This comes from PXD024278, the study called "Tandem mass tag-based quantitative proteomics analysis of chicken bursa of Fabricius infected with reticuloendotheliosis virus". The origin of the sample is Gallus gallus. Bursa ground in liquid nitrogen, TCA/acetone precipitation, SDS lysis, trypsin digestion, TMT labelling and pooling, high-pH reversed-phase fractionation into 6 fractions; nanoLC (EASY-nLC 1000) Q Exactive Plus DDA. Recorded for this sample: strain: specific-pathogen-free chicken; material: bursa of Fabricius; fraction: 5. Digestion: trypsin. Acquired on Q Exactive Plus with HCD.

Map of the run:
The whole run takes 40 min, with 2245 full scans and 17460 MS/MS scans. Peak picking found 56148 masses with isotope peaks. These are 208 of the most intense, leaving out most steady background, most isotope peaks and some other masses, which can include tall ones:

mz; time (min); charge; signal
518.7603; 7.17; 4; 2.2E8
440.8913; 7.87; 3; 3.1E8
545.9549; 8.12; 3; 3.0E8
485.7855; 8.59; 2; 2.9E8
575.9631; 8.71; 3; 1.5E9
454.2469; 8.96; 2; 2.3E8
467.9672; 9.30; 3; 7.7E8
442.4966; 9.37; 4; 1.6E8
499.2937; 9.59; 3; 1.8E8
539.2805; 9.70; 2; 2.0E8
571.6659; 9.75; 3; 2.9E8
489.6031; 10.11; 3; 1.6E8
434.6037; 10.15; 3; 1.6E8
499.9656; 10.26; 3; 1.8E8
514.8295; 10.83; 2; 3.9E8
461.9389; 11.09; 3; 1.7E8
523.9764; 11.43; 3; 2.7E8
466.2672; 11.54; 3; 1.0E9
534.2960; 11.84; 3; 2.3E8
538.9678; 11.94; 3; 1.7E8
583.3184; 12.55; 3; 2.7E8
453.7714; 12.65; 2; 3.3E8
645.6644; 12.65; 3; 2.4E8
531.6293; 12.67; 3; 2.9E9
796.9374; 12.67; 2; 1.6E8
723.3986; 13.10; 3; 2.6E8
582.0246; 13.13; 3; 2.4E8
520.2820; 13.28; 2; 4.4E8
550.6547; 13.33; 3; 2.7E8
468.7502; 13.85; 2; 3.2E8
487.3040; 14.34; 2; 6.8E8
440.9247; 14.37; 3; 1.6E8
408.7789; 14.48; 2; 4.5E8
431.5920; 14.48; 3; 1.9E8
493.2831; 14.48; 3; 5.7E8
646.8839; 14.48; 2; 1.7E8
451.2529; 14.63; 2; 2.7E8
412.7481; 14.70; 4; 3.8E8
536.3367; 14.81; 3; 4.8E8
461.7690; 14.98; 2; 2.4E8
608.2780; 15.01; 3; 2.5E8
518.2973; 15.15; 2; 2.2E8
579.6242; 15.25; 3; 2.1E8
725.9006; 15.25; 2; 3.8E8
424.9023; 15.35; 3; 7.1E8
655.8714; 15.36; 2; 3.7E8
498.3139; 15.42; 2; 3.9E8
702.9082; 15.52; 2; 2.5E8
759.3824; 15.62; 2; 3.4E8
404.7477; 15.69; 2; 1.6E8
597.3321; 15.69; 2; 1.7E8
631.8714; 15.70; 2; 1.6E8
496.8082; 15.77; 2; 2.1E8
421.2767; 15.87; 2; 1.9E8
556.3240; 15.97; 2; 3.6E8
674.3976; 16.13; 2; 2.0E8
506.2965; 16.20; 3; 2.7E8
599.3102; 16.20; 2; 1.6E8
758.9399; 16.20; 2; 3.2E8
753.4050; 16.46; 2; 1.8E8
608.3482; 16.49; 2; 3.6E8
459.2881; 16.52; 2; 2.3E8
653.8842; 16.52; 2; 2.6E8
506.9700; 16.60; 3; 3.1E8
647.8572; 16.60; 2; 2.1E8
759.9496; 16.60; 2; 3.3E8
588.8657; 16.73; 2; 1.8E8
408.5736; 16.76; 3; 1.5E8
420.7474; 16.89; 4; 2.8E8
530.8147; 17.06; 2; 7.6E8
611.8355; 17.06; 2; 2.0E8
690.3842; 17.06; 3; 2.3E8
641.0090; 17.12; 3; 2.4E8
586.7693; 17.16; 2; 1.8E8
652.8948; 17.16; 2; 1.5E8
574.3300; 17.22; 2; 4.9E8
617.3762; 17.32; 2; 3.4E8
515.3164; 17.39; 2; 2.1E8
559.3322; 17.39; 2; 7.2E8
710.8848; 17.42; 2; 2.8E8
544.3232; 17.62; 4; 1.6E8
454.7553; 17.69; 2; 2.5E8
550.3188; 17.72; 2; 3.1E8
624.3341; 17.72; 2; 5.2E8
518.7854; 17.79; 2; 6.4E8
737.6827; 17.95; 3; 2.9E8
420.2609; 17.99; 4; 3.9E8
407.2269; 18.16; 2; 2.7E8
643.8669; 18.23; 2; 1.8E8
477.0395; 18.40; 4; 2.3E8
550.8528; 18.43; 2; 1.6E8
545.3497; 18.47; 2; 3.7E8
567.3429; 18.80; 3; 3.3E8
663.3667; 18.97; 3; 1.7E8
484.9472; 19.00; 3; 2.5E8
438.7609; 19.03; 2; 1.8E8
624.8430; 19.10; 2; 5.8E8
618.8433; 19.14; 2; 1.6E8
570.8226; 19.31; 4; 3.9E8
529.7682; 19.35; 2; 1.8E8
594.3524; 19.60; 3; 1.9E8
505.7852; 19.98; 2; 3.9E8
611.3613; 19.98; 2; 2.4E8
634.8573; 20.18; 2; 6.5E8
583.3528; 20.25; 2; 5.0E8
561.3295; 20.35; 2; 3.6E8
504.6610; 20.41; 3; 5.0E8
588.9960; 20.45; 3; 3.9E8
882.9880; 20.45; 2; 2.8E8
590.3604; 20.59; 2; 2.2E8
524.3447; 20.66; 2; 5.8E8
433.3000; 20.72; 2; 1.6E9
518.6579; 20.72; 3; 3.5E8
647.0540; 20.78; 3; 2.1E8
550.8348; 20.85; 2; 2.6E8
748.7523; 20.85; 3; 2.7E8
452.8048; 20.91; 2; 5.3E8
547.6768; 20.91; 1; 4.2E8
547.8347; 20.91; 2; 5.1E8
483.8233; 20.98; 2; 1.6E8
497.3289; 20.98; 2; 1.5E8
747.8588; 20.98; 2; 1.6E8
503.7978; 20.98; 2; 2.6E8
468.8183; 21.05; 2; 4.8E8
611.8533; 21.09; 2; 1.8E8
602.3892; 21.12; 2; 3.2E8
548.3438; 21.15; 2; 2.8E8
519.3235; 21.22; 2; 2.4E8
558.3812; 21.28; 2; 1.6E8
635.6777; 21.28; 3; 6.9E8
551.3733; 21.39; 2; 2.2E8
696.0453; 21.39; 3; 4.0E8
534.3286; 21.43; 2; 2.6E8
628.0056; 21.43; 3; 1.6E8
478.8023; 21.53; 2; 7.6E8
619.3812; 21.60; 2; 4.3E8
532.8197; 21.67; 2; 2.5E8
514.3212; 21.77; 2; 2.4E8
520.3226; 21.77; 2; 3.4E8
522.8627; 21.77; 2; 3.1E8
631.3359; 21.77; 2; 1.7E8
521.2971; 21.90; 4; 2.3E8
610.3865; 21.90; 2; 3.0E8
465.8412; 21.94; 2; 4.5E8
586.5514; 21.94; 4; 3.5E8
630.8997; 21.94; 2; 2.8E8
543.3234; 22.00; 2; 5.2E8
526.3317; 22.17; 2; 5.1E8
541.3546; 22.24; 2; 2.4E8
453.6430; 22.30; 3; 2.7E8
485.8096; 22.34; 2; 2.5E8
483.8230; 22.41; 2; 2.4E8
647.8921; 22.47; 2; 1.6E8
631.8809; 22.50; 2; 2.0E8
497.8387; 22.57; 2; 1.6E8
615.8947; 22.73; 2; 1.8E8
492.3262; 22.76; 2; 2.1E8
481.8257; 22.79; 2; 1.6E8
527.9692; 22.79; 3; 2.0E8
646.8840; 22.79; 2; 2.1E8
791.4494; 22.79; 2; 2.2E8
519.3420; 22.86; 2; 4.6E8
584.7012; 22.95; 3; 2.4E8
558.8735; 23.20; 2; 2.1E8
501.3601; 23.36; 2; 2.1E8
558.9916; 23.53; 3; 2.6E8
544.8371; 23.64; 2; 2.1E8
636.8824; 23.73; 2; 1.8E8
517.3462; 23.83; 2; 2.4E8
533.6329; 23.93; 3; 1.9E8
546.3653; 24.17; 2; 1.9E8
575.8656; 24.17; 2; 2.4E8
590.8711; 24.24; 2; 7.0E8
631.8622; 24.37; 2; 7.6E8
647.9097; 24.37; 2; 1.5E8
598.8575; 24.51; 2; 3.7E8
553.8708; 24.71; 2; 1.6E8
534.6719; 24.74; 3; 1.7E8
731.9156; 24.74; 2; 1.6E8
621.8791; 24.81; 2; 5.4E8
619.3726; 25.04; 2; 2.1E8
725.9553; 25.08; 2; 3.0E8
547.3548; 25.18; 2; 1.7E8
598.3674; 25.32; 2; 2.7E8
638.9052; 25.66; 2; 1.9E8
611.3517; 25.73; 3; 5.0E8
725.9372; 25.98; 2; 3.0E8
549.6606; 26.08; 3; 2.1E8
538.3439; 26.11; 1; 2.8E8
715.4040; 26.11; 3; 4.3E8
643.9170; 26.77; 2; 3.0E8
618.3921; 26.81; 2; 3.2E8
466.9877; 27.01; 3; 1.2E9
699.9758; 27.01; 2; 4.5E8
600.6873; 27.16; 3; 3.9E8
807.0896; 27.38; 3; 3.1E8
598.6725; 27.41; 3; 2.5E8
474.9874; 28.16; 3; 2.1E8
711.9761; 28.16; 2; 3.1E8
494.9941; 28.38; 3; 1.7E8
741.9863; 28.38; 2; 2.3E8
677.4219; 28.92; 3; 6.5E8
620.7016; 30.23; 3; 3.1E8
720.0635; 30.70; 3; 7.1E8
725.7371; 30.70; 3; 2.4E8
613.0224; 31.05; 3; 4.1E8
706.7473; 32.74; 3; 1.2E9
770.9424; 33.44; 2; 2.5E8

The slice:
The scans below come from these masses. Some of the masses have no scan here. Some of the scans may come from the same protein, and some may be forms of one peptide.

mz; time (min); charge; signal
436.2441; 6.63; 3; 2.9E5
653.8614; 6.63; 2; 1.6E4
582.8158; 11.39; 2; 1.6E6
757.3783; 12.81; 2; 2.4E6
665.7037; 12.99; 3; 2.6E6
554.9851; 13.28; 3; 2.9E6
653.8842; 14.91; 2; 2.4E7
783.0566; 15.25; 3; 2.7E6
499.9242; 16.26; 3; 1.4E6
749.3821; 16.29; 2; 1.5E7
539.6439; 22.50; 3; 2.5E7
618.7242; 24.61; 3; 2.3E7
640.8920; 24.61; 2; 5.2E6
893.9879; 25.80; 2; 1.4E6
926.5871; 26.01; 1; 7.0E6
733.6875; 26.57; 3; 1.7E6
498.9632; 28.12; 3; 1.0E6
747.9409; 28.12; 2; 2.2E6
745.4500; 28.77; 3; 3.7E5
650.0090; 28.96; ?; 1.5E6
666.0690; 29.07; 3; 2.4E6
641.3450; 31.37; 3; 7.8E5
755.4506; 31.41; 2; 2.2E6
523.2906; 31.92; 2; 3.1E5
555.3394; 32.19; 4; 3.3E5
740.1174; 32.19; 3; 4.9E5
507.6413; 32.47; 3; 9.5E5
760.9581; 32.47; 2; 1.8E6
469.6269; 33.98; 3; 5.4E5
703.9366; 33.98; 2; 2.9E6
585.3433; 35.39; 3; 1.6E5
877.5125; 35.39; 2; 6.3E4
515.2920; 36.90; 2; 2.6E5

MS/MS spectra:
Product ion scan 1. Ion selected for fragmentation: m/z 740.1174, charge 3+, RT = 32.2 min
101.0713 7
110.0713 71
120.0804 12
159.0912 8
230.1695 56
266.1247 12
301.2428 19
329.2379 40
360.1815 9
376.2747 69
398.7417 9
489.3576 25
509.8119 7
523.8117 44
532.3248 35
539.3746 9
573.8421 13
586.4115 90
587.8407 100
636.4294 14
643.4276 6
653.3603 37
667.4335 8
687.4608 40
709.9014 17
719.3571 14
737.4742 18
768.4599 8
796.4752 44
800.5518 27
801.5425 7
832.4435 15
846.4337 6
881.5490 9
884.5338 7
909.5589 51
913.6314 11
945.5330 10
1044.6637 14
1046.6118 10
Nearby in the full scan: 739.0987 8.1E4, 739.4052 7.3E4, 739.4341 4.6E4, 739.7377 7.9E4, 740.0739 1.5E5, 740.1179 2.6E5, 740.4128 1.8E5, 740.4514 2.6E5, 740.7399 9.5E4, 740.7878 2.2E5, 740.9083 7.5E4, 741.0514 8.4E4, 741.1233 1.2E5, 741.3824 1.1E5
Ion assignments:
376.2747,y1 +K(+229.16)
489.3576,y2 +I
586.4115,y3 +P
687.4608,y4 +T
913.6314,y6 +IL
1044.6637,y7 +M
329.2379,b1 +(+229.16)-V
539.3746,b3 +PL
667.4335,b4 +Q
796.4752,b5 +E
909.5589,b6 +L
1046.6118,b7 +H
523.8117,b7++
587.8407,b8++ +Q
653.3603,b9++ +M
709.9014,b10++ +I
301.2428,a1
266.1247,HQ internal
101.0713,imm(Q)
110.0713,imm(H)
230.1695,intact tag
Likeliest peptide: (+229.16)-VPLQELHQMILTPIK(+229.16)
Est. probability: 99%
Other candidates: -

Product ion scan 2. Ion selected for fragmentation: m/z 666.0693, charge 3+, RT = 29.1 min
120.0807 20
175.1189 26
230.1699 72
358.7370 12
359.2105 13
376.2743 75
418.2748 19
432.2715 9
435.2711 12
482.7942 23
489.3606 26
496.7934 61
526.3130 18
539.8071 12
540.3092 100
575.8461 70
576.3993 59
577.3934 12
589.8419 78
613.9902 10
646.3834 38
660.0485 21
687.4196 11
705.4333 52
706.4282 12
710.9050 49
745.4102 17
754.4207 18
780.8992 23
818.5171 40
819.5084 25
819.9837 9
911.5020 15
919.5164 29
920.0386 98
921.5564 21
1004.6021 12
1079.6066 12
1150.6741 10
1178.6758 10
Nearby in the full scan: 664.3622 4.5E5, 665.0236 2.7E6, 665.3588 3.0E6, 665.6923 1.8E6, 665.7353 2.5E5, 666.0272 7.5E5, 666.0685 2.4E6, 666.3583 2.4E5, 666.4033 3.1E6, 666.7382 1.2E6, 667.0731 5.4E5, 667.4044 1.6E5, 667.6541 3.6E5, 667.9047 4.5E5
Ion assignments:
376.2743,y1 +K(+229.16)
489.3606,y2 +L
705.4333,y4 +ES
818.5171,y5 +I
359.2105,b1 +(+229.16)-E
358.7370,b2++ +K(+229.16)
432.2715,b3++ +F
496.7934,b4++ +E
1079.6066,b5 +S
540.3092,b5++
1178.6758,b6 +V
589.8419,b6++
646.3834,b7++ +I
710.9050,b8++ +E
754.4207,b9++ +S
687.4196,y4-H2O
745.4102,b9-H2O++
120.0807,imm(F)
230.1699,intact tag
Likeliest peptide: (+229.16)-EK(+229.16)FESVIESLK(+229.16)
Est. probability: 99%
Other candidates: -

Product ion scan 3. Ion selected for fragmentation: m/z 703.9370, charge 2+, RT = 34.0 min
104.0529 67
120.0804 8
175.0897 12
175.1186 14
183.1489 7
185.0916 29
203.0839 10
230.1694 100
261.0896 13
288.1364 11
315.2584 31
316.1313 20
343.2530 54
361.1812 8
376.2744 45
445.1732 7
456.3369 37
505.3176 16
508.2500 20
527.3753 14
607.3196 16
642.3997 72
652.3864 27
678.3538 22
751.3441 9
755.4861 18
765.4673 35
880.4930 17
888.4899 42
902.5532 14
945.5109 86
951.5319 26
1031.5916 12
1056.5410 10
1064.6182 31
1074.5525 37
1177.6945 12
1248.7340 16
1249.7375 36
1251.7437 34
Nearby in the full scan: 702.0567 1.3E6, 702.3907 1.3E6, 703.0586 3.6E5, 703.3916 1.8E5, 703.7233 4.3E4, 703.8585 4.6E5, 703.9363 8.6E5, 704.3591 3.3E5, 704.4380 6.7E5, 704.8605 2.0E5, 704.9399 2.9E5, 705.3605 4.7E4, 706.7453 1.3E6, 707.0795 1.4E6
Ion assignments:
376.2744,y1 +K(+229.16)
505.3176,y2 +E
652.3864,y3 +F
765.4673,y4 +I
880.4930,y5 +D
951.5319,y6 +A
1064.6182,y7 +L
343.2530,b1 +(+229.16)-L
456.3369,b2 +L
527.3753,b3 +A
642.3997,b4 +D
755.4861,b5 +I
902.5532,b6 +F
1031.5916,b7 +E
315.2584,a1
120.0804,imm(F)
230.1694,intact tag
Likeliest peptide: (+229.16)-LLADIFEK(+229.16)
Est. probability: 99%
Other candidates: -

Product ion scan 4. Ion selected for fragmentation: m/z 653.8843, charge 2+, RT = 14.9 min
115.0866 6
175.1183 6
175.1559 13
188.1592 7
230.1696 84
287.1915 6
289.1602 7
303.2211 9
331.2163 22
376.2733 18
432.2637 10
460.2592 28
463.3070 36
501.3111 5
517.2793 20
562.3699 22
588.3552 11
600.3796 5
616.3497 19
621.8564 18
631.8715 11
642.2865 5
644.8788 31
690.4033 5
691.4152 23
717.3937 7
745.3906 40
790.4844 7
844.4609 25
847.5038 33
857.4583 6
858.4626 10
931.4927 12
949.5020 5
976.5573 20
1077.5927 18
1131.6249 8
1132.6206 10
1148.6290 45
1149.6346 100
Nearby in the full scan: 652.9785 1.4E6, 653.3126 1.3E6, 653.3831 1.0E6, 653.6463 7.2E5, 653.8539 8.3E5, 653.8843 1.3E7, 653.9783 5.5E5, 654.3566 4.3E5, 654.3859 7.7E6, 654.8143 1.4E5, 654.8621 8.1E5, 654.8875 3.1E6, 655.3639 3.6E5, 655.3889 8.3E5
Ion assignments:
376.2733,y1 +K(+229.16)
463.3070,y2 +S
562.3699,y3 +V
691.4152,y4 +E
790.4844,y5 +V
847.5038,y6 +G
976.5573,y7 +E
331.2163,b1 +(+229.16)-T
460.2592,b2 +E
517.2793,b3 +G
616.3497,b4 +V
745.3906,b5 +E
844.4609,b6 +V
931.4927,b7 +S
303.2211,a1
432.2637,a2
588.3552,a4
717.3937,a5
644.8788,p-H2O++
230.1696,intact tag
Likeliest peptide: (+229.16)-TEGVEVSK(+229.16)
Est. probability: 99%
Other candidates: -

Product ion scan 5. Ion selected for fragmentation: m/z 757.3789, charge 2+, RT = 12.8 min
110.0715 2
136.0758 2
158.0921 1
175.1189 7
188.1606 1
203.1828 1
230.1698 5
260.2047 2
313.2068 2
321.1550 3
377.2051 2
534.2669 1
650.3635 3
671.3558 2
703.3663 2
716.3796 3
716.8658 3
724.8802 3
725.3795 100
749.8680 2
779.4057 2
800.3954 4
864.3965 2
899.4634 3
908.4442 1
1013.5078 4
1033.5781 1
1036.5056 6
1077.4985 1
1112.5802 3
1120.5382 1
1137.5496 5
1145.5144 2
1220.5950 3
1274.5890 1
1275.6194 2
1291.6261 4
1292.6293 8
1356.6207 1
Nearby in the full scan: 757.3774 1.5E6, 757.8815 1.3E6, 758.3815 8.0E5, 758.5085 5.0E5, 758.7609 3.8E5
Ion assignments:
175.1189,y1 +R
650.3635,y5
779.4057,y6 +E
908.4442,y7 +E
1036.5056,y8 +Q
1137.5496,y9 +T
377.2051,b1 +(+229.16)-M(+15.99)
864.3965,b5
1077.4985,b7 +VN
158.0921,y1-NH3
321.1550,y2-NH3
534.2669,y4-NH3
1120.5382,y9-NH3
671.3558,b4-CH4SO
800.3954,b5-CH4SO
899.4634,b6-CH4SO
1013.5078,b7-CH4SO
1112.5802,b8-CH4SO
725.3795,p-CH4SO++
136.0758,imm(Y)
230.1698,intact tag
Likeliest peptide: (+229.16)-M(+15.99)TQEEVNVYR
Est. probability: 99%
Other candidates: -

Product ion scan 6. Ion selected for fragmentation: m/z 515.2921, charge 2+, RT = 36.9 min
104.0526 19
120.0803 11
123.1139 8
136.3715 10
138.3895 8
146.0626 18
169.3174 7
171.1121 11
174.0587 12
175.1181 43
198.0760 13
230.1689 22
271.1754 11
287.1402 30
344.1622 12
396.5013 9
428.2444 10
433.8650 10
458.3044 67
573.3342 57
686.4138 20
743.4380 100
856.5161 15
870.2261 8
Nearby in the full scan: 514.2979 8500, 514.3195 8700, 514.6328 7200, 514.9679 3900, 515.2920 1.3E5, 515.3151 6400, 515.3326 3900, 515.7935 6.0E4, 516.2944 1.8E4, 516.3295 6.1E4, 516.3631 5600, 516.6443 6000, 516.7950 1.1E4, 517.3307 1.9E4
Ion assignments:
175.1181,y1 +R
743.4380,y7
856.5161,y8 +L
174.0587,b1 +(+42.01)-M
287.1402,b2 +L
146.0626,a1
104.0526,imm(M)
Likeliest peptide: (+42.01)-MLLPLSSAR
Est. probability: 30%
Other candidates: other (70%)

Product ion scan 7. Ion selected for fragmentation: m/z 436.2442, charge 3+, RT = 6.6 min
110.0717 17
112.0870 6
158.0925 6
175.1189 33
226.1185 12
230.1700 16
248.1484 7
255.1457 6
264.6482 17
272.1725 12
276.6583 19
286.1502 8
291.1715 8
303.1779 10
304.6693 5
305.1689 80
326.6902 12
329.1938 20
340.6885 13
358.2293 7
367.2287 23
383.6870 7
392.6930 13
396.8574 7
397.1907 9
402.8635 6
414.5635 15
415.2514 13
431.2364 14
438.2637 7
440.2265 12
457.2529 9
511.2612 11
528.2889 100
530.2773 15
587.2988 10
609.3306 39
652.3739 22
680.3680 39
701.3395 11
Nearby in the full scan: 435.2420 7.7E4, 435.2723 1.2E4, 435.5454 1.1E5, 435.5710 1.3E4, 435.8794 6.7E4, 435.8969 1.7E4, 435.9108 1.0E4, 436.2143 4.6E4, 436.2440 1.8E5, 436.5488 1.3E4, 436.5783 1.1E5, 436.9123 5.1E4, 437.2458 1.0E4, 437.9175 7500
Ion assignments:
175.1189,y1 +R
303.1779,y2 +Q
431.2364,y3 +Q
528.2889,y4 +P
264.6482,y4++
367.2287,b1 +(+229.16)-H
438.2637,b2 +A
248.1484,b3++ +G
276.6583,b4++ +G
609.3306,b5 +G
305.1689,b5++
680.3680,b6 +A
340.6885,b6++
158.0925,y1-NH3
286.1502,y2-NH3
511.2612,y4-NH3
652.3739,a6
226.1185,PQ internal
110.0717,imm(H)
112.0870,imm(R-NH3)
230.1700,intact tag
Likeliest peptide: (+229.16)-HAGGGAVPQQR
Est. probability: 99%
Other candidates: -

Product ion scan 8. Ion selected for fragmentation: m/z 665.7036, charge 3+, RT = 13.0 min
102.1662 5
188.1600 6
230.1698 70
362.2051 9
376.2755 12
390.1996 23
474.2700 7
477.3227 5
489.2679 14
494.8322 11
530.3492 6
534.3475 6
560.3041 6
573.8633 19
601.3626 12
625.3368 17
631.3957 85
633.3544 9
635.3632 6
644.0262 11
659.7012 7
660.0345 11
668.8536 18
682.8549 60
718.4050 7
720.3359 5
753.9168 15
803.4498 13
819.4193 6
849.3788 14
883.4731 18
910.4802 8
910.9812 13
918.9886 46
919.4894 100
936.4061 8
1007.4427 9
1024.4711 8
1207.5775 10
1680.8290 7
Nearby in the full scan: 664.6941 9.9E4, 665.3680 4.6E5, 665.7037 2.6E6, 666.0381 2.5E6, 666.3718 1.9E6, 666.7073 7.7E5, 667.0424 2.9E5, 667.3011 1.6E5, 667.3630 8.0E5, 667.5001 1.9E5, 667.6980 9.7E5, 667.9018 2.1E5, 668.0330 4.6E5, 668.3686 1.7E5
Ion assignments:
376.2755,y1 +K(+229.16)
477.3227,y2 +T
534.3475,y3 +G
631.3957,y4 +P
494.8322,y5++ +K(+229.16)
530.3492,y6++ +A
573.8633,y7++ +S
718.4050,y9++ +C(+57.02)E
753.9168,y10++ +A
803.4498,y11++ +V
390.1996,b1 +(+229.16)-C(+57.02)
489.2679,b2 +V
560.3041,b3 +A
720.3359,b4 +C(+57.02)
849.3788,b5 +E
936.4061,b6 +S
1007.4427,b7 +A
682.8549,b8++ +K(+229.16)
362.2051,a1
659.7012,p-H2O+++
660.0345,p-NH3+++
230.1698,intact tag
Likeliest peptide: (+229.16)-C(+57.02)VAC(+57.02)ESAK(+229.16)PGTK(+229.16)
Est. probability: 99%
Other candidates: -

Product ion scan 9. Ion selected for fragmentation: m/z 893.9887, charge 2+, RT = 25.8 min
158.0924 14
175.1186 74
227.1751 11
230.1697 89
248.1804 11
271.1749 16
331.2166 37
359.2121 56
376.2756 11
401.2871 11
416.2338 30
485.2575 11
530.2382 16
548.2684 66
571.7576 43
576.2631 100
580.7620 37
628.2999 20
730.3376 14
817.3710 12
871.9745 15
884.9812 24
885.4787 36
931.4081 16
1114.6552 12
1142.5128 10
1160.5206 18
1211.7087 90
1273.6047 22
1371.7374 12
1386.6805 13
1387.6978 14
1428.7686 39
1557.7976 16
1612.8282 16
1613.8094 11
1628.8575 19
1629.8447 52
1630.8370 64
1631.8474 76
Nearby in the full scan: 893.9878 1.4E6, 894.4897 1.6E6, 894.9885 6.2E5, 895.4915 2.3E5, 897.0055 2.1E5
Ion assignments:
175.1186,y1 +R
401.2871,y3 +LL
1114.6552,y10
1211.7087,y11 +P
1371.7374,y12 +C(+57.02)
1428.7686,y13 +G
359.2121,b1 +(+229.16)-E
416.2338,b2 +G
576.2631,b3 +C(+57.02)
730.3376,b5 +PG
817.3710,b6 +S
931.4081,b7 +N
1160.5206,b9 +QT
1273.6047,b10 +L
1386.6805,b11 +L
158.0924,y1-NH3
271.1749,y2-NH3
1142.5128,b9-H2O
331.2166,a1
548.2684,a3
884.9812,p-H2O++
885.4787,p-NH3++
227.1751,LL internal
230.1697,intact tag
Likeliest peptide: (+229.16)-EGC(+57.02)PGSNQTLLLLR
Est. probability: 99%
Other candidates: -

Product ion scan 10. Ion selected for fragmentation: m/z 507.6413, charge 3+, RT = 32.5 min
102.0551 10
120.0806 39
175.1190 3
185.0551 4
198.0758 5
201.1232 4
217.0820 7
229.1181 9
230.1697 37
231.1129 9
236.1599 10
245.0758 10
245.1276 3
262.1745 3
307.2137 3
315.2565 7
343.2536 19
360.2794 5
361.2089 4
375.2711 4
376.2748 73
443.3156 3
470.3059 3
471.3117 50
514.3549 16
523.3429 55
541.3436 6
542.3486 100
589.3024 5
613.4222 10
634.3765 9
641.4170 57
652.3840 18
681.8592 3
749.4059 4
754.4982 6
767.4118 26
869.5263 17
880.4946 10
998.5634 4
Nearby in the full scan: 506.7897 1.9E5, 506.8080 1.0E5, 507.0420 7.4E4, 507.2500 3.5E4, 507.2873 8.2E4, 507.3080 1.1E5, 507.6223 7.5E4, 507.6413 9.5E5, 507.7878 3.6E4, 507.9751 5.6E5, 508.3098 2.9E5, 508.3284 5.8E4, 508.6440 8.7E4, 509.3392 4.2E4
Ion assignments:
376.2748,y1 +K(+229.16)
523.3429,y2 +F
262.1745,y2++
652.3840,y3 +E
767.4118,y4 +D
880.4946,y5 +L
343.2536,b1 +(+229.16)-L
471.3117,b2 +Q
542.3486,b3 +A
641.4170,b4 +V
754.4982,b5 +L
869.5263,b6 +D
998.5634,b7 +E
634.3765,y3-H2O
749.4059,y4-H2O
315.2565,a1
443.3156,a2
514.3549,a3
613.4222,a4
201.1232,LD-CO internal
217.0820,DE-CO internal
229.1181,LD internal
245.0758,DE internal
102.0551,imm(E)
120.0806,imm(F)
230.1697,intact tag
Likeliest peptide: (+229.16)-LQAVLDEFK(+229.16)
Est. probability: 99%
Other candidates: -

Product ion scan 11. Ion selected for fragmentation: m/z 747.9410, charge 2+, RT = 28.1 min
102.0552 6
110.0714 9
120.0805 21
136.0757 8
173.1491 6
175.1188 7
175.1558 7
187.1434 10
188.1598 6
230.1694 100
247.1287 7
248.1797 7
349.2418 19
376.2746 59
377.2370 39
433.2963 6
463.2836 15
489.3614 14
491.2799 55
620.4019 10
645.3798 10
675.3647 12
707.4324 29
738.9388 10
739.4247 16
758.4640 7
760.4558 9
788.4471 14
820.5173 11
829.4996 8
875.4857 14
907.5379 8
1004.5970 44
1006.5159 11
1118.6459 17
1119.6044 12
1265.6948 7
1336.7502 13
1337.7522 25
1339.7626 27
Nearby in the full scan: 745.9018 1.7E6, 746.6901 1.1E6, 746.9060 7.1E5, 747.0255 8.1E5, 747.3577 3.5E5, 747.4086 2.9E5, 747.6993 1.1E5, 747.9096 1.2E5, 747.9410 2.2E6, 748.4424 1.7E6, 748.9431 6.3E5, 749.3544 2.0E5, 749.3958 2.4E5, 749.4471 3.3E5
Ion assignments:
376.2746,y1 +K(+229.16)
489.3614,y2 +I
620.4019,y3 +M
707.4324,y4 +S
820.5173,y5 +I
907.5379,y6 +S
1004.5970,y7 +P
1118.6459,y8 +N
377.2370,b1 +(+229.16)-F
491.2799,b2 +N
675.3647,b4 +PS
788.4471,b5 +I
875.4857,b6 +S
1006.5159,b7 +M
1119.6044,b8 +I
349.2418,a1
463.2836,a2
760.4558,a5
738.9388,p-H2O++
739.4247,p-NH3++
120.0805,imm(F)
230.1694,intact tag
Likeliest peptide: (+229.16)-FNPSISMIK(+229.16)
Est. probability: 99%
Other candidates: -

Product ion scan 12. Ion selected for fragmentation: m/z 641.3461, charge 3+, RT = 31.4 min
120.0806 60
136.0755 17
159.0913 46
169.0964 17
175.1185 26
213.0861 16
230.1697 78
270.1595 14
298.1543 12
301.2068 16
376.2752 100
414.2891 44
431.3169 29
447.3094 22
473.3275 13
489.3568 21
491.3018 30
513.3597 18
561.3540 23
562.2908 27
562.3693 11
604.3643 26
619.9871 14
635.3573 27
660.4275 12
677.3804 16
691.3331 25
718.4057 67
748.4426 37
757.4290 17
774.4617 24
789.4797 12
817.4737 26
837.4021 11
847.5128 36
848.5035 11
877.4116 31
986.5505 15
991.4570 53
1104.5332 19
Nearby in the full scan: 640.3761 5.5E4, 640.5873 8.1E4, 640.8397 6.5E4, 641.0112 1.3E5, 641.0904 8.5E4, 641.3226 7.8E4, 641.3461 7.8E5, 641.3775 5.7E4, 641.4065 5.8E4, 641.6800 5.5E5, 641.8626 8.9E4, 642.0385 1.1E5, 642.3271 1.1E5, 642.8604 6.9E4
Ion assignments:
376.2752,y1 +K(+229.16)
491.3018,y2 +D
677.3804,y3 +W
414.2891,b2 +(+229.16)-LA
513.3597,b3 +V
660.4275,b4 +F
986.5505,b7 +NPD
120.0806,imm(F)
159.0913,imm(W)
230.1697,intact tag
Likeliest peptide: (+229.16)-LAVFNPDVC(+57.02)WDK(+229.16)
Est. probability: 98%
Other candidates: -
Likely interfering peptide: (+229.16)-EYLIVAQEALNAK(+229.16) (3+), giving y2 447.3094, y3 561.3540, b3 635.3573, b4 748.4426, b5 847.5128

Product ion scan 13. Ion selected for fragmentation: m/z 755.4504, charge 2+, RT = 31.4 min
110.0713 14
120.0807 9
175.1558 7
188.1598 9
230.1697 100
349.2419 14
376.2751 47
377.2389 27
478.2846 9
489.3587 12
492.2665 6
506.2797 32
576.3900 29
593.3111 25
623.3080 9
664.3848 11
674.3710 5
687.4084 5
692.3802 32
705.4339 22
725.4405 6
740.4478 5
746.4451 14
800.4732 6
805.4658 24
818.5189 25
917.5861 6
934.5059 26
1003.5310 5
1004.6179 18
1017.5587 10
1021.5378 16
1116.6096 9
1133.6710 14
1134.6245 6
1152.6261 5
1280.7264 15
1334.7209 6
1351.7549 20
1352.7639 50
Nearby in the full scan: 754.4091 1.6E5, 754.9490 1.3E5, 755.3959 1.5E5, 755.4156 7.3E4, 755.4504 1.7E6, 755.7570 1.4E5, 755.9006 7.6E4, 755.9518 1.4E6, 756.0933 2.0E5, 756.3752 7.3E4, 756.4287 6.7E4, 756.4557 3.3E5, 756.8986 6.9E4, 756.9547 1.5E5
Compared with scan 2, this peptide measures about 486.30 Da lighter. Recurring here: that scan's y1, y2, y4 and y5. Shifted by that mass: scan 2's b5 to 593.3111 (b3 here), b6 to 692.3802 (b4 here).
Ion assignments:
376.2751,y1 +K(+229.16)
489.3587,y2 +L
576.3900,y3 +S
705.4339,y4 +E
818.5189,y5 +I
917.5861,y6 +V
1004.6179,y7 +S
377.2389,b1 +(+229.16)-F
506.2797,b2 +E
593.3111,b3 +S
692.3802,b4 +V
805.4658,b5 +I
934.5059,b6 +E
1021.5378,b7 +S
1134.6245,b8 +L
674.3710,b4-H2O
1003.5310,b7-H2O
1116.6096,b8-H2O
349.2419,a1
478.2846,a2
664.3848,a4
746.4451,p-H2O++
120.0807,imm(F)
230.1697,intact tag
Likeliest peptide: (+229.16)-FESVIESLK(+229.16)
Est. probability: 99%
Other candidates: -

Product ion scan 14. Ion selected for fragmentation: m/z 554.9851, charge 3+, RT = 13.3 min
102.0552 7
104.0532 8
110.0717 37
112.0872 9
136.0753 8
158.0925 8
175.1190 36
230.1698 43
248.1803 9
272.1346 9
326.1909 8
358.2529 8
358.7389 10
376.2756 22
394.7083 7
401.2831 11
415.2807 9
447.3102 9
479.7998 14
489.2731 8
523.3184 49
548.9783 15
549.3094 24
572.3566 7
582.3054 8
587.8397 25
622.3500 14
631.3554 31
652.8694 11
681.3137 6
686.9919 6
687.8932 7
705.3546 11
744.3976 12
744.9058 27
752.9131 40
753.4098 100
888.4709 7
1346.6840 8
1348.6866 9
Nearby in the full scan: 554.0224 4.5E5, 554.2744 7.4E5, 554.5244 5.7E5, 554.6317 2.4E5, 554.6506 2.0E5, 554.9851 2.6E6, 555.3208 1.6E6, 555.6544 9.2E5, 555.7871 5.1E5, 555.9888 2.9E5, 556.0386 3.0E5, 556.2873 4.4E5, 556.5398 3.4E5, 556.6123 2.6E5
Ion assignments:
175.1190,y1 +R
489.2731,y4 +SLN
705.3546,y6 +SE
652.8694,y9++ +K(+229.16)LE
358.7389,b2++ +(+229.16)-EK(+229.16)
415.2807,b3++ +L
479.7998,b4++ +E
523.3184,b5++ +S
587.8397,b6++ +E
631.3554,b7++ +S
687.8932,b8++ +L
158.0925,y1-NH3
272.1346,y2-NH3
622.3500,b7-H2O++
548.9783,p-H2O+++
549.3094,p-NH3+++
102.0552,imm(E)
112.0872,imm(R-NH3)
230.1698,intact tag
Likeliest peptide: (+229.16)-EK(+229.16)LESESLNR
Est. probability: 99%
Other candidates: -

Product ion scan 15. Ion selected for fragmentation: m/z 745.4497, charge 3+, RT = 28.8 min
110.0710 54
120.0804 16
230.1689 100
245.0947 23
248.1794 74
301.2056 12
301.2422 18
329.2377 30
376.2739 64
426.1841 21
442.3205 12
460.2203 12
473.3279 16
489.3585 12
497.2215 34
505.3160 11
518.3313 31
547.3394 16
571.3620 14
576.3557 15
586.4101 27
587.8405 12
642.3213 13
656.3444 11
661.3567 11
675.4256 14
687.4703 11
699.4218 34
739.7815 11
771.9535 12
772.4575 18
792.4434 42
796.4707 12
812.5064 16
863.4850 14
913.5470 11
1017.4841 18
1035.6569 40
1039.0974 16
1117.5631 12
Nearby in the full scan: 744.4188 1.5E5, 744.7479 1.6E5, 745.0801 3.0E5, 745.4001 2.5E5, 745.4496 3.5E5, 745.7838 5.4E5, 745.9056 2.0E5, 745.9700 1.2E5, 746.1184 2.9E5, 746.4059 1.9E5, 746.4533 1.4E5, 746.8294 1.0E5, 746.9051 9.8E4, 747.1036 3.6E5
Compared with scan 1, this peptide measures about 16.00 Da heavier. Shared peaks include scan 1's b1, b5, b8++, y1, y2 and y3. Moved by the same mass, divided by the ion's charge: scan 1's b9++ to 661.3567.
Ion assignments:
376.2739,y1 +K(+229.16)
489.3585,y2 +I
586.4101,y3 +P
329.2377,b1 +(+229.16)-V
796.4707,b5
587.8405,b8++ +LHQ
661.3567,b9++ +M(+15.99)
301.2422,a1
110.0710,imm(H)
230.1689,intact tag
Likeliest peptide: (+229.16)-VPLQELHQM(+15.99)ILTPIK(+229.16)
Est. probability: 98%
Other candidates: -

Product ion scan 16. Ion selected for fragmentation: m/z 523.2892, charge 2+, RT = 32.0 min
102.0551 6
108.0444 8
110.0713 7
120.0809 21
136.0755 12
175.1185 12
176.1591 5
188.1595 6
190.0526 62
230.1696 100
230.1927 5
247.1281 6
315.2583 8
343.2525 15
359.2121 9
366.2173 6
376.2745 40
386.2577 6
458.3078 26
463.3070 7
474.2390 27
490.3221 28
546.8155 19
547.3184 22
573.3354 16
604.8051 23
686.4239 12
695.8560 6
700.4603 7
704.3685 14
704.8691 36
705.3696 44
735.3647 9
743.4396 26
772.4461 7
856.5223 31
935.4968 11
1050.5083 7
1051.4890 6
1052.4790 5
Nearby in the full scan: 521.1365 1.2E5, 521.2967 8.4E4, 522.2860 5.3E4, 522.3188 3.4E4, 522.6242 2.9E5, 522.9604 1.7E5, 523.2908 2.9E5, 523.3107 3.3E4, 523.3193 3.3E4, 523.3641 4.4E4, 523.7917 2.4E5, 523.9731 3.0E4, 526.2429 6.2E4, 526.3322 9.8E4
Ion assignments:
175.1185,y1 +R
743.4396,y7
856.5223,y8 +L
190.0526,b1 +(+42.01)-M(+15.99)
Likeliest peptide: (+42.01)-M(+15.99)LLPLSSAR
Est. probability: 35%
Other candidates: other (65%)

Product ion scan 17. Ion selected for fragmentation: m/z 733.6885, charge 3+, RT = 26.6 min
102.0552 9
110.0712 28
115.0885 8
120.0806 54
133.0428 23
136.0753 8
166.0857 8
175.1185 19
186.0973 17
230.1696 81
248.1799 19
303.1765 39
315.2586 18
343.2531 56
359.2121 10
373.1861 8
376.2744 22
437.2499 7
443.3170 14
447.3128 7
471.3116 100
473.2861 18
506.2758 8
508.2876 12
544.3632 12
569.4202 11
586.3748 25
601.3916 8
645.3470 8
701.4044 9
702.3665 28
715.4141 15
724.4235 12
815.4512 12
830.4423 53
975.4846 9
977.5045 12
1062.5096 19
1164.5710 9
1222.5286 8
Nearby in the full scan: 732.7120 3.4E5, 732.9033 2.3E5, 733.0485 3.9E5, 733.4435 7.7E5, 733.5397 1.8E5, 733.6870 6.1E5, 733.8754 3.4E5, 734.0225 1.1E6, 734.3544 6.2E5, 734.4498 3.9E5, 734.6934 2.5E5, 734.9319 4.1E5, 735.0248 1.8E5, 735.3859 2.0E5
Ion assignments:
175.1185,y1 +R
437.2499,y3 +YV
508.2876,y4 +A
645.3470,y5 +H
702.3665,y6 +G
815.4512,y7 +L
975.4846,y8 +C(+57.02)
1062.5096,y9 +S
1222.5286,y10 +C(+57.02)
473.2861,b3 +(+229.16)-ATA
586.3748,b4 +L
715.4141,b5 +E
830.4423,b6 +D
977.5045,b7 +F
102.0552,imm(E)
110.0712,imm(H)
120.0806,imm(F)
133.0428,imm(C(cam))
136.0753,imm(Y)
230.1696,intact tag
Likeliest peptide: (+229.16)-ATALEDFC(+57.02)SC(+57.02)LGHAYVR
Est. probability: 99%
Other candidates: -

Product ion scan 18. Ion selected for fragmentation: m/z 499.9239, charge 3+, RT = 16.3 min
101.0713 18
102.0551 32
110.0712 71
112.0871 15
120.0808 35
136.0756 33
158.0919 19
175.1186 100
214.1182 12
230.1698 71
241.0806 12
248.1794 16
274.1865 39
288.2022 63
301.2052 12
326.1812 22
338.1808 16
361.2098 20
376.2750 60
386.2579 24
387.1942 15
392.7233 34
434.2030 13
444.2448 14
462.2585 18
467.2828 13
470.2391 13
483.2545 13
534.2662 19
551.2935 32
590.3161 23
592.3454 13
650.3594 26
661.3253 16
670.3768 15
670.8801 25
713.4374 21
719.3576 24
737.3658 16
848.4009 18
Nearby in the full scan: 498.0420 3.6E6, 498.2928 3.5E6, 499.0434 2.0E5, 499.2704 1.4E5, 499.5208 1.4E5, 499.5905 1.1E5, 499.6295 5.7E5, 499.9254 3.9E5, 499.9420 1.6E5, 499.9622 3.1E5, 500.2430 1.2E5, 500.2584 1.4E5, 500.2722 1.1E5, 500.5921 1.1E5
Against scan 5, the neutral mass is about 15.99 Da lighter. The peaks in common include that scan's y1 and y5. Shifted by that mass: scan 5's b1 to 361.2098, b5 to 848.4009.
Ion assignments:
175.1186,y1 +R
338.1808,y2 +Y
551.2935,y4 +NV
650.3594,y5 +V
361.2098,b1 +(+229.16)-M
462.2585,b2 +T
590.3161,b3 +Q
719.3576,b4 +E
848.4009,b5 +E
158.0919,y1-NH3
534.2662,y4-NH3
444.2448,b2-H2O
101.0713,imm(Q)
102.0551,imm(E)
112.0871,imm(R-NH3)
136.0756,imm(Y)
230.1698,intact tag
Likeliest peptide: (+229.16)-MTQEEVNVYR
Est. probability: 99%
Other candidates: -

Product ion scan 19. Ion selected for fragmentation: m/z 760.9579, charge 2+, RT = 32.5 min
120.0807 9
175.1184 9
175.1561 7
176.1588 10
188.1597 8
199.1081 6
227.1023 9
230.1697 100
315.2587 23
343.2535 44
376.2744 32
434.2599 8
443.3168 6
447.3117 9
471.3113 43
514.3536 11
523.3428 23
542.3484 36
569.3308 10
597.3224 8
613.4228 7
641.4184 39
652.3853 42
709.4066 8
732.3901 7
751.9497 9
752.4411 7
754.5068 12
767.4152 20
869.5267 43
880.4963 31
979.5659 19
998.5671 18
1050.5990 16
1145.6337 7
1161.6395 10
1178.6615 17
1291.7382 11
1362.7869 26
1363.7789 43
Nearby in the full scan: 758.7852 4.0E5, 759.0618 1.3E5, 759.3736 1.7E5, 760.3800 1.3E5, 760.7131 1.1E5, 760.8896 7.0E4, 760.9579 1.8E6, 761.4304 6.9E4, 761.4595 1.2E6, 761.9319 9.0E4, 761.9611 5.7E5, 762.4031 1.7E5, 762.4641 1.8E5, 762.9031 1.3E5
The same neutral mass as scan 10, in a different charge state and at about the same time. The peaks in common include that scan's b5, b6, b7, y1, y2, y3, y4 and y5.
Ion assignments:
376.2744,y1 +K(+229.16)
523.3428,y2 +F
652.3853,y3 +E
767.4152,y4 +D
880.4963,y5 +L
979.5659,y6 +V
1050.5990,y7 +A
1178.6615,y8 +Q
343.2535,b1 +(+229.16)-L
471.3113,b2 +Q
542.3484,b3 +A
641.4184,b4 +V
754.5068,b5 +L
869.5267,b6 +D
998.5671,b7 +E
1145.6337,b8 +F
1161.6395,y8-NH3
315.2587,a1
443.3168,a2
514.3536,a3
613.4228,a4
751.9497,p-H2O++
752.4411,p-NH3++
120.0807,imm(F)
230.1697,intact tag
Likeliest peptide: (+229.16)-LQAVLDEFK(+229.16)
Est. probability: 99%
Other candidates: -

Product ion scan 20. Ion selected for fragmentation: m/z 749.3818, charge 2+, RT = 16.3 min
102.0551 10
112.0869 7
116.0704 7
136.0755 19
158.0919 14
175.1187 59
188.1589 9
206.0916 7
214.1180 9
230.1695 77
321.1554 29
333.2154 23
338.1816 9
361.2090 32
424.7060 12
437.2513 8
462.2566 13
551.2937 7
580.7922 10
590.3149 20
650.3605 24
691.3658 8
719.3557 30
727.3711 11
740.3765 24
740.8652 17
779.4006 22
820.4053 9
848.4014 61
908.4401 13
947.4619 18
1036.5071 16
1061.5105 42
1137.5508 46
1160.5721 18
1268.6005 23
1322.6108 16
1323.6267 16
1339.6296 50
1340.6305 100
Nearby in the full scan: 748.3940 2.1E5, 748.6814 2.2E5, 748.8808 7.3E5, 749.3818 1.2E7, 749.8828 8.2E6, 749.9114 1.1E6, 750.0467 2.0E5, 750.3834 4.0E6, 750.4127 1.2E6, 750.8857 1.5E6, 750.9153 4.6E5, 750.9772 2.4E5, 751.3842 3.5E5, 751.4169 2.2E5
The same neutral mass as scan 18, at another charge and at about the same time. Shared peaks include scan 18's b2, b3, b4, b5, y1, y2, y4 and y5.
Ion assignments:
175.1187,y1 +R
338.1816,y2 +Y
437.2513,y3 +V
551.2937,y4 +N
650.3605,y5 +V
779.4006,y6 +E
908.4401,y7 +E
1036.5071,y8 +Q
1137.5508,y9 +T
361.2090,b1 +(+229.16)-M
462.2566,b2 +T
590.3149,b3 +Q
719.3557,b4 +E
848.4014,b5 +E
947.4619,b6 +V
1061.5105,b7 +N
1160.5721,b8 +V
1323.6267,b9 +Y
158.0919,y1-NH3
321.1554,y2-NH3
333.2154,a1
691.3658,a4
820.4053,a5
740.3765,p-H2O++
740.8652,p-NH3++
214.1180,VN internal
102.0551,imm(E)
112.0869,imm(R-NH3)
136.0755,imm(Y)
230.1695,intact tag
Likeliest peptide: (+229.16)-MTQEEVNVYR
Est. probability: 99%
Other candidates: -

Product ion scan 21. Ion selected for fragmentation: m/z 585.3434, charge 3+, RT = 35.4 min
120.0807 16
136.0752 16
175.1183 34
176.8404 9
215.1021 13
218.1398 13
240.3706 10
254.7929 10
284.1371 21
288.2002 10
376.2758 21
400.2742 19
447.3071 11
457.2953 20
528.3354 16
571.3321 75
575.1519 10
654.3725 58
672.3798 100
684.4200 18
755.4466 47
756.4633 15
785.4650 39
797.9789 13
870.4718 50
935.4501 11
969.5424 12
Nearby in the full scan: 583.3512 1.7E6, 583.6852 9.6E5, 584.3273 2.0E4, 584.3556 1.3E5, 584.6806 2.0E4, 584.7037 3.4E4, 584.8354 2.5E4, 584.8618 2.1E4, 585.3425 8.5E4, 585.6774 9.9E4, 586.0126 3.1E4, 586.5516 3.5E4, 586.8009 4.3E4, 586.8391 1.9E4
Ion assignments:
175.1183,y1 +R
288.2002,y2 +L
571.3321,y4 +PW
684.4200,y5 +L
755.4466,y6 +A
870.4718,y7 +D
969.5424,y8 +V
400.2742,b2 +(+229.16)-AV
457.2953,b3 +G
528.3354,b4 +A
672.3798,b6 +GS
785.4650,b7 +L
654.3725,b6-H2O
215.1021,VD internal
284.1371,PW internal
Likeliest peptide: (+229.16)-AVGAGSLVDALPWLR
Est. probability: 99%
Other candidates: -

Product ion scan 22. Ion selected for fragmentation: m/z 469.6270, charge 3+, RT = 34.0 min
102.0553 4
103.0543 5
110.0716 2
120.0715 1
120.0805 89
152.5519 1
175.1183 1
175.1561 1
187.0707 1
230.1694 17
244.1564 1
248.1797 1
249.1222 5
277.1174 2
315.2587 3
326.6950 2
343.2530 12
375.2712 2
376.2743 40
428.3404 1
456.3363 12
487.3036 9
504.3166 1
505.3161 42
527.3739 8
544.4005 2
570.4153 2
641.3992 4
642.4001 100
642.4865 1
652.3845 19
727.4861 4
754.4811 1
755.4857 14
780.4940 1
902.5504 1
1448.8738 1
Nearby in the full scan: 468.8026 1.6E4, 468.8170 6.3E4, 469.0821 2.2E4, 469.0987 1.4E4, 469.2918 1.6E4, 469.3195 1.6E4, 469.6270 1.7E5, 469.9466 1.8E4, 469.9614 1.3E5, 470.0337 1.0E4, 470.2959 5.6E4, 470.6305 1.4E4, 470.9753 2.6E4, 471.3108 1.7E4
Same neutral mass as scan 3, in a different charge state and at about the same time. The peaks in common include scan 3's b2, b3, b4, b5, b6, y1, y2 and y3.
Ion assignments:
376.2743,y1 +K(+229.16)
505.3161,y2 +E
652.3845,y3 +F
326.6950,y3++
343.2530,b1 +(+229.16)-L
456.3363,b2 +L
527.3739,b3 +A
642.4001,b4 +D
755.4857,b5 +I
902.5504,b6 +F
487.3036,y2-H2O
244.1564,y2-H2O++
315.2587,a1
428.3404,a2
727.4861,a5
187.0707,AD internal
249.1222,FE-CO internal
277.1174,FE internal
102.0553,imm(E)
120.0805,imm(F)
230.1694,intact tag
Likeliest peptide: (+229.16)-LLADIFEK(+229.16)
Est. probability: 99%
Other candidates: -

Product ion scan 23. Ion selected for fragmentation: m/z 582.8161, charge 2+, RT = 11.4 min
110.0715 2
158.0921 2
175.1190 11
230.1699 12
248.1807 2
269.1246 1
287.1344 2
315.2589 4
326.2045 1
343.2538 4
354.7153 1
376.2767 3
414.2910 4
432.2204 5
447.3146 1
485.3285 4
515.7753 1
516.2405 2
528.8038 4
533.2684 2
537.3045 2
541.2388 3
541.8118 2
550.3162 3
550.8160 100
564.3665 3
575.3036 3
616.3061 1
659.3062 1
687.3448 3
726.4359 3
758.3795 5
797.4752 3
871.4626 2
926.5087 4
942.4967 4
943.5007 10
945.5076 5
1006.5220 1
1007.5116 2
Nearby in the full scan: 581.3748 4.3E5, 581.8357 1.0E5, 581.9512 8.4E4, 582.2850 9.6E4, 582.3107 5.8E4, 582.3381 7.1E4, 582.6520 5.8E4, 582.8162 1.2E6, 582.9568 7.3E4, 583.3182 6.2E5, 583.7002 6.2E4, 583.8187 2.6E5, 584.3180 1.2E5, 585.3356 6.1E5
Ion assignments:
175.1190,y1 +R
432.2204,y4 +GAE
533.2684,y5 +T
343.2538,b1 +(+229.16)-L
414.2910,b2 +A
485.3285,b3 +A
158.0921,y1-NH3
287.1344,y2-NH3
516.2405,y5-NH3
616.3061,y6-CH4SO
687.3448,y7-CH4SO
758.3795,y8-CH4SO
726.4359,b6-CH4SO
797.4752,b7-CH4SO
926.5087,b8-CH4SO
315.2589,a1
550.8160,p-CH4SO++
230.1699,intact tag
Likeliest peptide: (+229.16)-LAAM(+15.99)TGAER
Est. probability: 99%
Other candidates: -

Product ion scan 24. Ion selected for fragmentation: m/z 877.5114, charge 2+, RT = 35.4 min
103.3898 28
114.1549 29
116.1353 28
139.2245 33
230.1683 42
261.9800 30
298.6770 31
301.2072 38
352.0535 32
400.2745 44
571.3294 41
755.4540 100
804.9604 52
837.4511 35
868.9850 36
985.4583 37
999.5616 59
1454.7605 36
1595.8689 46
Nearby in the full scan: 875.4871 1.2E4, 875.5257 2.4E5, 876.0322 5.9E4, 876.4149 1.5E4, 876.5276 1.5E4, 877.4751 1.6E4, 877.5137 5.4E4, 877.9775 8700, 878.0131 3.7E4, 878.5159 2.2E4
Same neutral mass as scan 21, at another charge and at about the same time. Shared peaks include that scan's b2, y4 and y6.
Ion assignments:
571.3294,y4
755.4540,y6 +AL
301.2072,b1 +(+229.16)-A
400.2745,b2 +V
999.5616,b9
868.9850,p-NH3++
230.1683,intact tag
Likeliest peptide: (+229.16)-AVGAGSLVDALPWLR
Est. probability: 90%
Other candidates: -

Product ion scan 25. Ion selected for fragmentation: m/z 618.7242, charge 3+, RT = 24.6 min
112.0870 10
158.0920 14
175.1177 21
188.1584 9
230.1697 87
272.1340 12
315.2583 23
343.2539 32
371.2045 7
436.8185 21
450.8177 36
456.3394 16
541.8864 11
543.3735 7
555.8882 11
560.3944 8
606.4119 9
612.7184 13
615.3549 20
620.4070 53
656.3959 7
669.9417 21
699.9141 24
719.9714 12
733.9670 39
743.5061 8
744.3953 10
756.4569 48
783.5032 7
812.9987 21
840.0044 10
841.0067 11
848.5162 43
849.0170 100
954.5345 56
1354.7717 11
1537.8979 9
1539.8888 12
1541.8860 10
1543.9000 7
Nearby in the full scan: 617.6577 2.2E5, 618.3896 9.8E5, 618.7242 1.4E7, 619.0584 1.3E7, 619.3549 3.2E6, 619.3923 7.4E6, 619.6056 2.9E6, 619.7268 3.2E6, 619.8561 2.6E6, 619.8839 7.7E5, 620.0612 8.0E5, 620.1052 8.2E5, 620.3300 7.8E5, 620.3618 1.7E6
Ion assignments:
175.1177,y1 +R
615.3549,y6
744.3953,y7 +E
954.5345,y9 +PI
656.3959,y10++ +K(+229.16)
699.9141,y11++ +S
756.4569,y12++ +L
343.2539,b1 +(+229.16)-I
456.3394,b2 +L
543.3735,b3 +S
450.8177,b4++ +K(+229.16)
555.8882,b6++ +PI
620.4070,b7++ +E
669.9417,b8++ +V
733.9670,b9++ +Q
783.5032,b10++ +V
158.0920,y1-NH3
272.1340,y3-NH3
371.2045,y4-NH3
315.2583,a1
612.7184,p-H2O+++
112.0870,imm(R-NH3)
230.1697,intact tag
Likeliest peptide: (+229.16)-ILSK(+229.16)PIEVQVGGR
Est. probability: 99%
Other candidates: -

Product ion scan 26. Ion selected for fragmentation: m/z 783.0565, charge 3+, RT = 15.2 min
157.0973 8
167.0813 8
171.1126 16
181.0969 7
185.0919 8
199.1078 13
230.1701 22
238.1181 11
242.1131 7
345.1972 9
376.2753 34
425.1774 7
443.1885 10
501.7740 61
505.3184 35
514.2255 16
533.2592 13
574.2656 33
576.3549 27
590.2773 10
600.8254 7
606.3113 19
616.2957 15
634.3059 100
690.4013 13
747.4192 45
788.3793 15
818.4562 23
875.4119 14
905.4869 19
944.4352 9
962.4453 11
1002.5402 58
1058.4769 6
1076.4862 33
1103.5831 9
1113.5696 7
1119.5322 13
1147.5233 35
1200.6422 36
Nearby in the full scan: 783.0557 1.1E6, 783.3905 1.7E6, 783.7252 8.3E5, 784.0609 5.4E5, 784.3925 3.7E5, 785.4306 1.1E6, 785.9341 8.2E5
Ion assignments:
376.2753,y1 +K(+229.16)
505.3184,y2 +E
576.3549,y3 +A
690.4013,y4 +N
747.4192,y5 +G
818.4562,y6 +A
905.4869,y7 +S
1002.5402,y8 +P
501.7740,y8++
1103.5831,y9 +T
1200.6422,y10 +P
600.8254,y10++
345.1972,b1 +(+229.16)-D
533.2592,b3 +MG
634.3059,b4 +T
788.3793,b6 +PG
875.4119,b7 +S
962.4453,b8 +S
1076.4862,b9 +N
1147.5233,b10 +A
616.2957,b4-H2O
944.4352,b8-H2O
1058.4769,b9-H2O
606.3113,a4
1119.5322,a10
157.0973,PS-CO internal
167.0813,PS-H2O internal
171.1126,TP-CO internal
181.0969,TP-H2O internal
185.0919,PS internal
199.1078,TP internal
242.1131,PGS internal
443.1885,PGSSN internal
514.2255,PGSSNA internal
230.1701,intact tag
Likeliest peptide: (+229.16)-DMGTPGSSNAPTPSAGNAEK(+229.16)
Est. probability: 99%
Other candidates: -

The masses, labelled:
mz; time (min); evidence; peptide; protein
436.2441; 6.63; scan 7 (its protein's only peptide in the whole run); (+229.16)-HAGGGAVPQQR; IRS4 (rests on one peptide)
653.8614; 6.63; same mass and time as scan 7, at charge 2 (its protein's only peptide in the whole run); (+229.16)-HAGGGAVPQQR; IRS4 (rests on one peptide)
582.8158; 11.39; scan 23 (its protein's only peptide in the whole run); (+229.16)-LAAM(+15.99)TGAER; METTL3 (rests on one peptide)
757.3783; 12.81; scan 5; (+229.16)-M(+15.99)TQEEVNVYR; DDX46
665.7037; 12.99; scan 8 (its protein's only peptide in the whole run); (+229.16)-C(+57.02)VAC(+57.02)ESAK(+229.16)PGTK(+229.16); NUP153 (rests on one peptide)
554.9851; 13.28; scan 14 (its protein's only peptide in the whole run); (+229.16)-EK(+229.16)LESESLNR; MUM1L1 (rests on one peptide)
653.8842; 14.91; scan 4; (+229.16)-TEGVEVSK(+229.16); DDX46
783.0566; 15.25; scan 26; (+229.16)-DMGTPGSSNAPTPSAGNAEK(+229.16); DDX46
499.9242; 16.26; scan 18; (+229.16)-MTQEEVNVYR; DDX46
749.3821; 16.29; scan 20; (+229.16)-MTQEEVNVYR; DDX46
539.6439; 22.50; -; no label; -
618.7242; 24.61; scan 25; (+229.16)-ILSK(+229.16)PIEVQVGGR; DDX46
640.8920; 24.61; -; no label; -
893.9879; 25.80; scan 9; (+229.16)-EGC(+57.02)PGSNQTLLLLR; LRPPRC
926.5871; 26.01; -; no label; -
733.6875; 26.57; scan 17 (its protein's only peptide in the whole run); (+229.16)-ATALEDFC(+57.02)SC(+57.02)LGHAYVR; ABHD10 (rests on one peptide)
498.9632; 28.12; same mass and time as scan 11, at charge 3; (+229.16)-FNPSISMIK(+229.16); CUL2
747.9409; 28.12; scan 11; (+229.16)-FNPSISMIK(+229.16); CUL2
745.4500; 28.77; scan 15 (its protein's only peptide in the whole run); (+229.16)-VPLQELHQM(+15.99)ILTPIK(+229.16); SAMD4A (rests on one peptide)
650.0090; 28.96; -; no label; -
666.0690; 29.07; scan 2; (+229.16)-EK(+229.16)FESVIESLK(+229.16); Beta-lactamase-related domain-containing protein (Q5ZK12)
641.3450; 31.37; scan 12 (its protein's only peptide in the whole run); (+229.16)-LAVFNPDVC(+57.02)WDK(+229.16); NDUFA4 (rests on one peptide)
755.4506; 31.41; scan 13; (+229.16)-FESVIESLK(+229.16); Beta-lactamase-related domain-containing protein (Q5ZK12)
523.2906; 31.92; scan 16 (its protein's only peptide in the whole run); (+42.01)-M(+15.99)LLPLSSAR (only a guess); Uncharacterized protein (A0A8V0XUI0), if the peptide is right (rests on one peptide)
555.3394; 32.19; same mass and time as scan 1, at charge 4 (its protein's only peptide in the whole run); (+229.16)-VPLQELHQMILTPIK(+229.16); SAMD4A (rests on one peptide)
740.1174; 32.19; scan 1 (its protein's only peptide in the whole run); (+229.16)-VPLQELHQMILTPIK(+229.16); SAMD4A (rests on one peptide)
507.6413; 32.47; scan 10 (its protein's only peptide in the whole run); (+229.16)-LQAVLDEFK(+229.16); TAF7 (rests on one peptide)
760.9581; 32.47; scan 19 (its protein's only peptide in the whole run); (+229.16)-LQAVLDEFK(+229.16); TAF7 (rests on one peptide)
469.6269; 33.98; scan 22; (+229.16)-LLADIFEK(+229.16); LRPPRC
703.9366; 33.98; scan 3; (+229.16)-LLADIFEK(+229.16); LRPPRC
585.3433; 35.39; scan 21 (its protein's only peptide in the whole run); (+229.16)-AVGAGSLVDALPWLR; CYP1B1 (rests on one peptide)
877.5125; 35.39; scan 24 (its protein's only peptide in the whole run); (+229.16)-AVGAGSLVDALPWLR; CYP1B1 (rests on one peptide)
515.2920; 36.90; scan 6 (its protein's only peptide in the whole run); (+42.01)-MLLPLSSAR (only a guess); Uncharacterized protein (A0A8V0XUI0), if the peptide is right (rests on one peptide)

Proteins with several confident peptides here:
- Scans 2 and 13: 2 peptides of Beta-lactamase-related domain-containing protein (RCJMB04_13o11, Q5ZK12). These scans cover residues 257-267 of its 520 residues.
- Scans 3, 9 and 22: 2 peptides of Leucine rich pentatricopeptide repeat containing (LRPPRC, A0A8V0ZKH6). These scans cover residues 145-158 and 1027-1034 of its 1418 residues.
- Scans 4, 5, 18, 20, 25 and 26: 4 peptides of Probable ATP-dependent RNA helicase DDX46 (DDX46, E1BSC0). These scans cover residues 121-128, 349-358, 578-590 and 833-852 of its 1043 residues.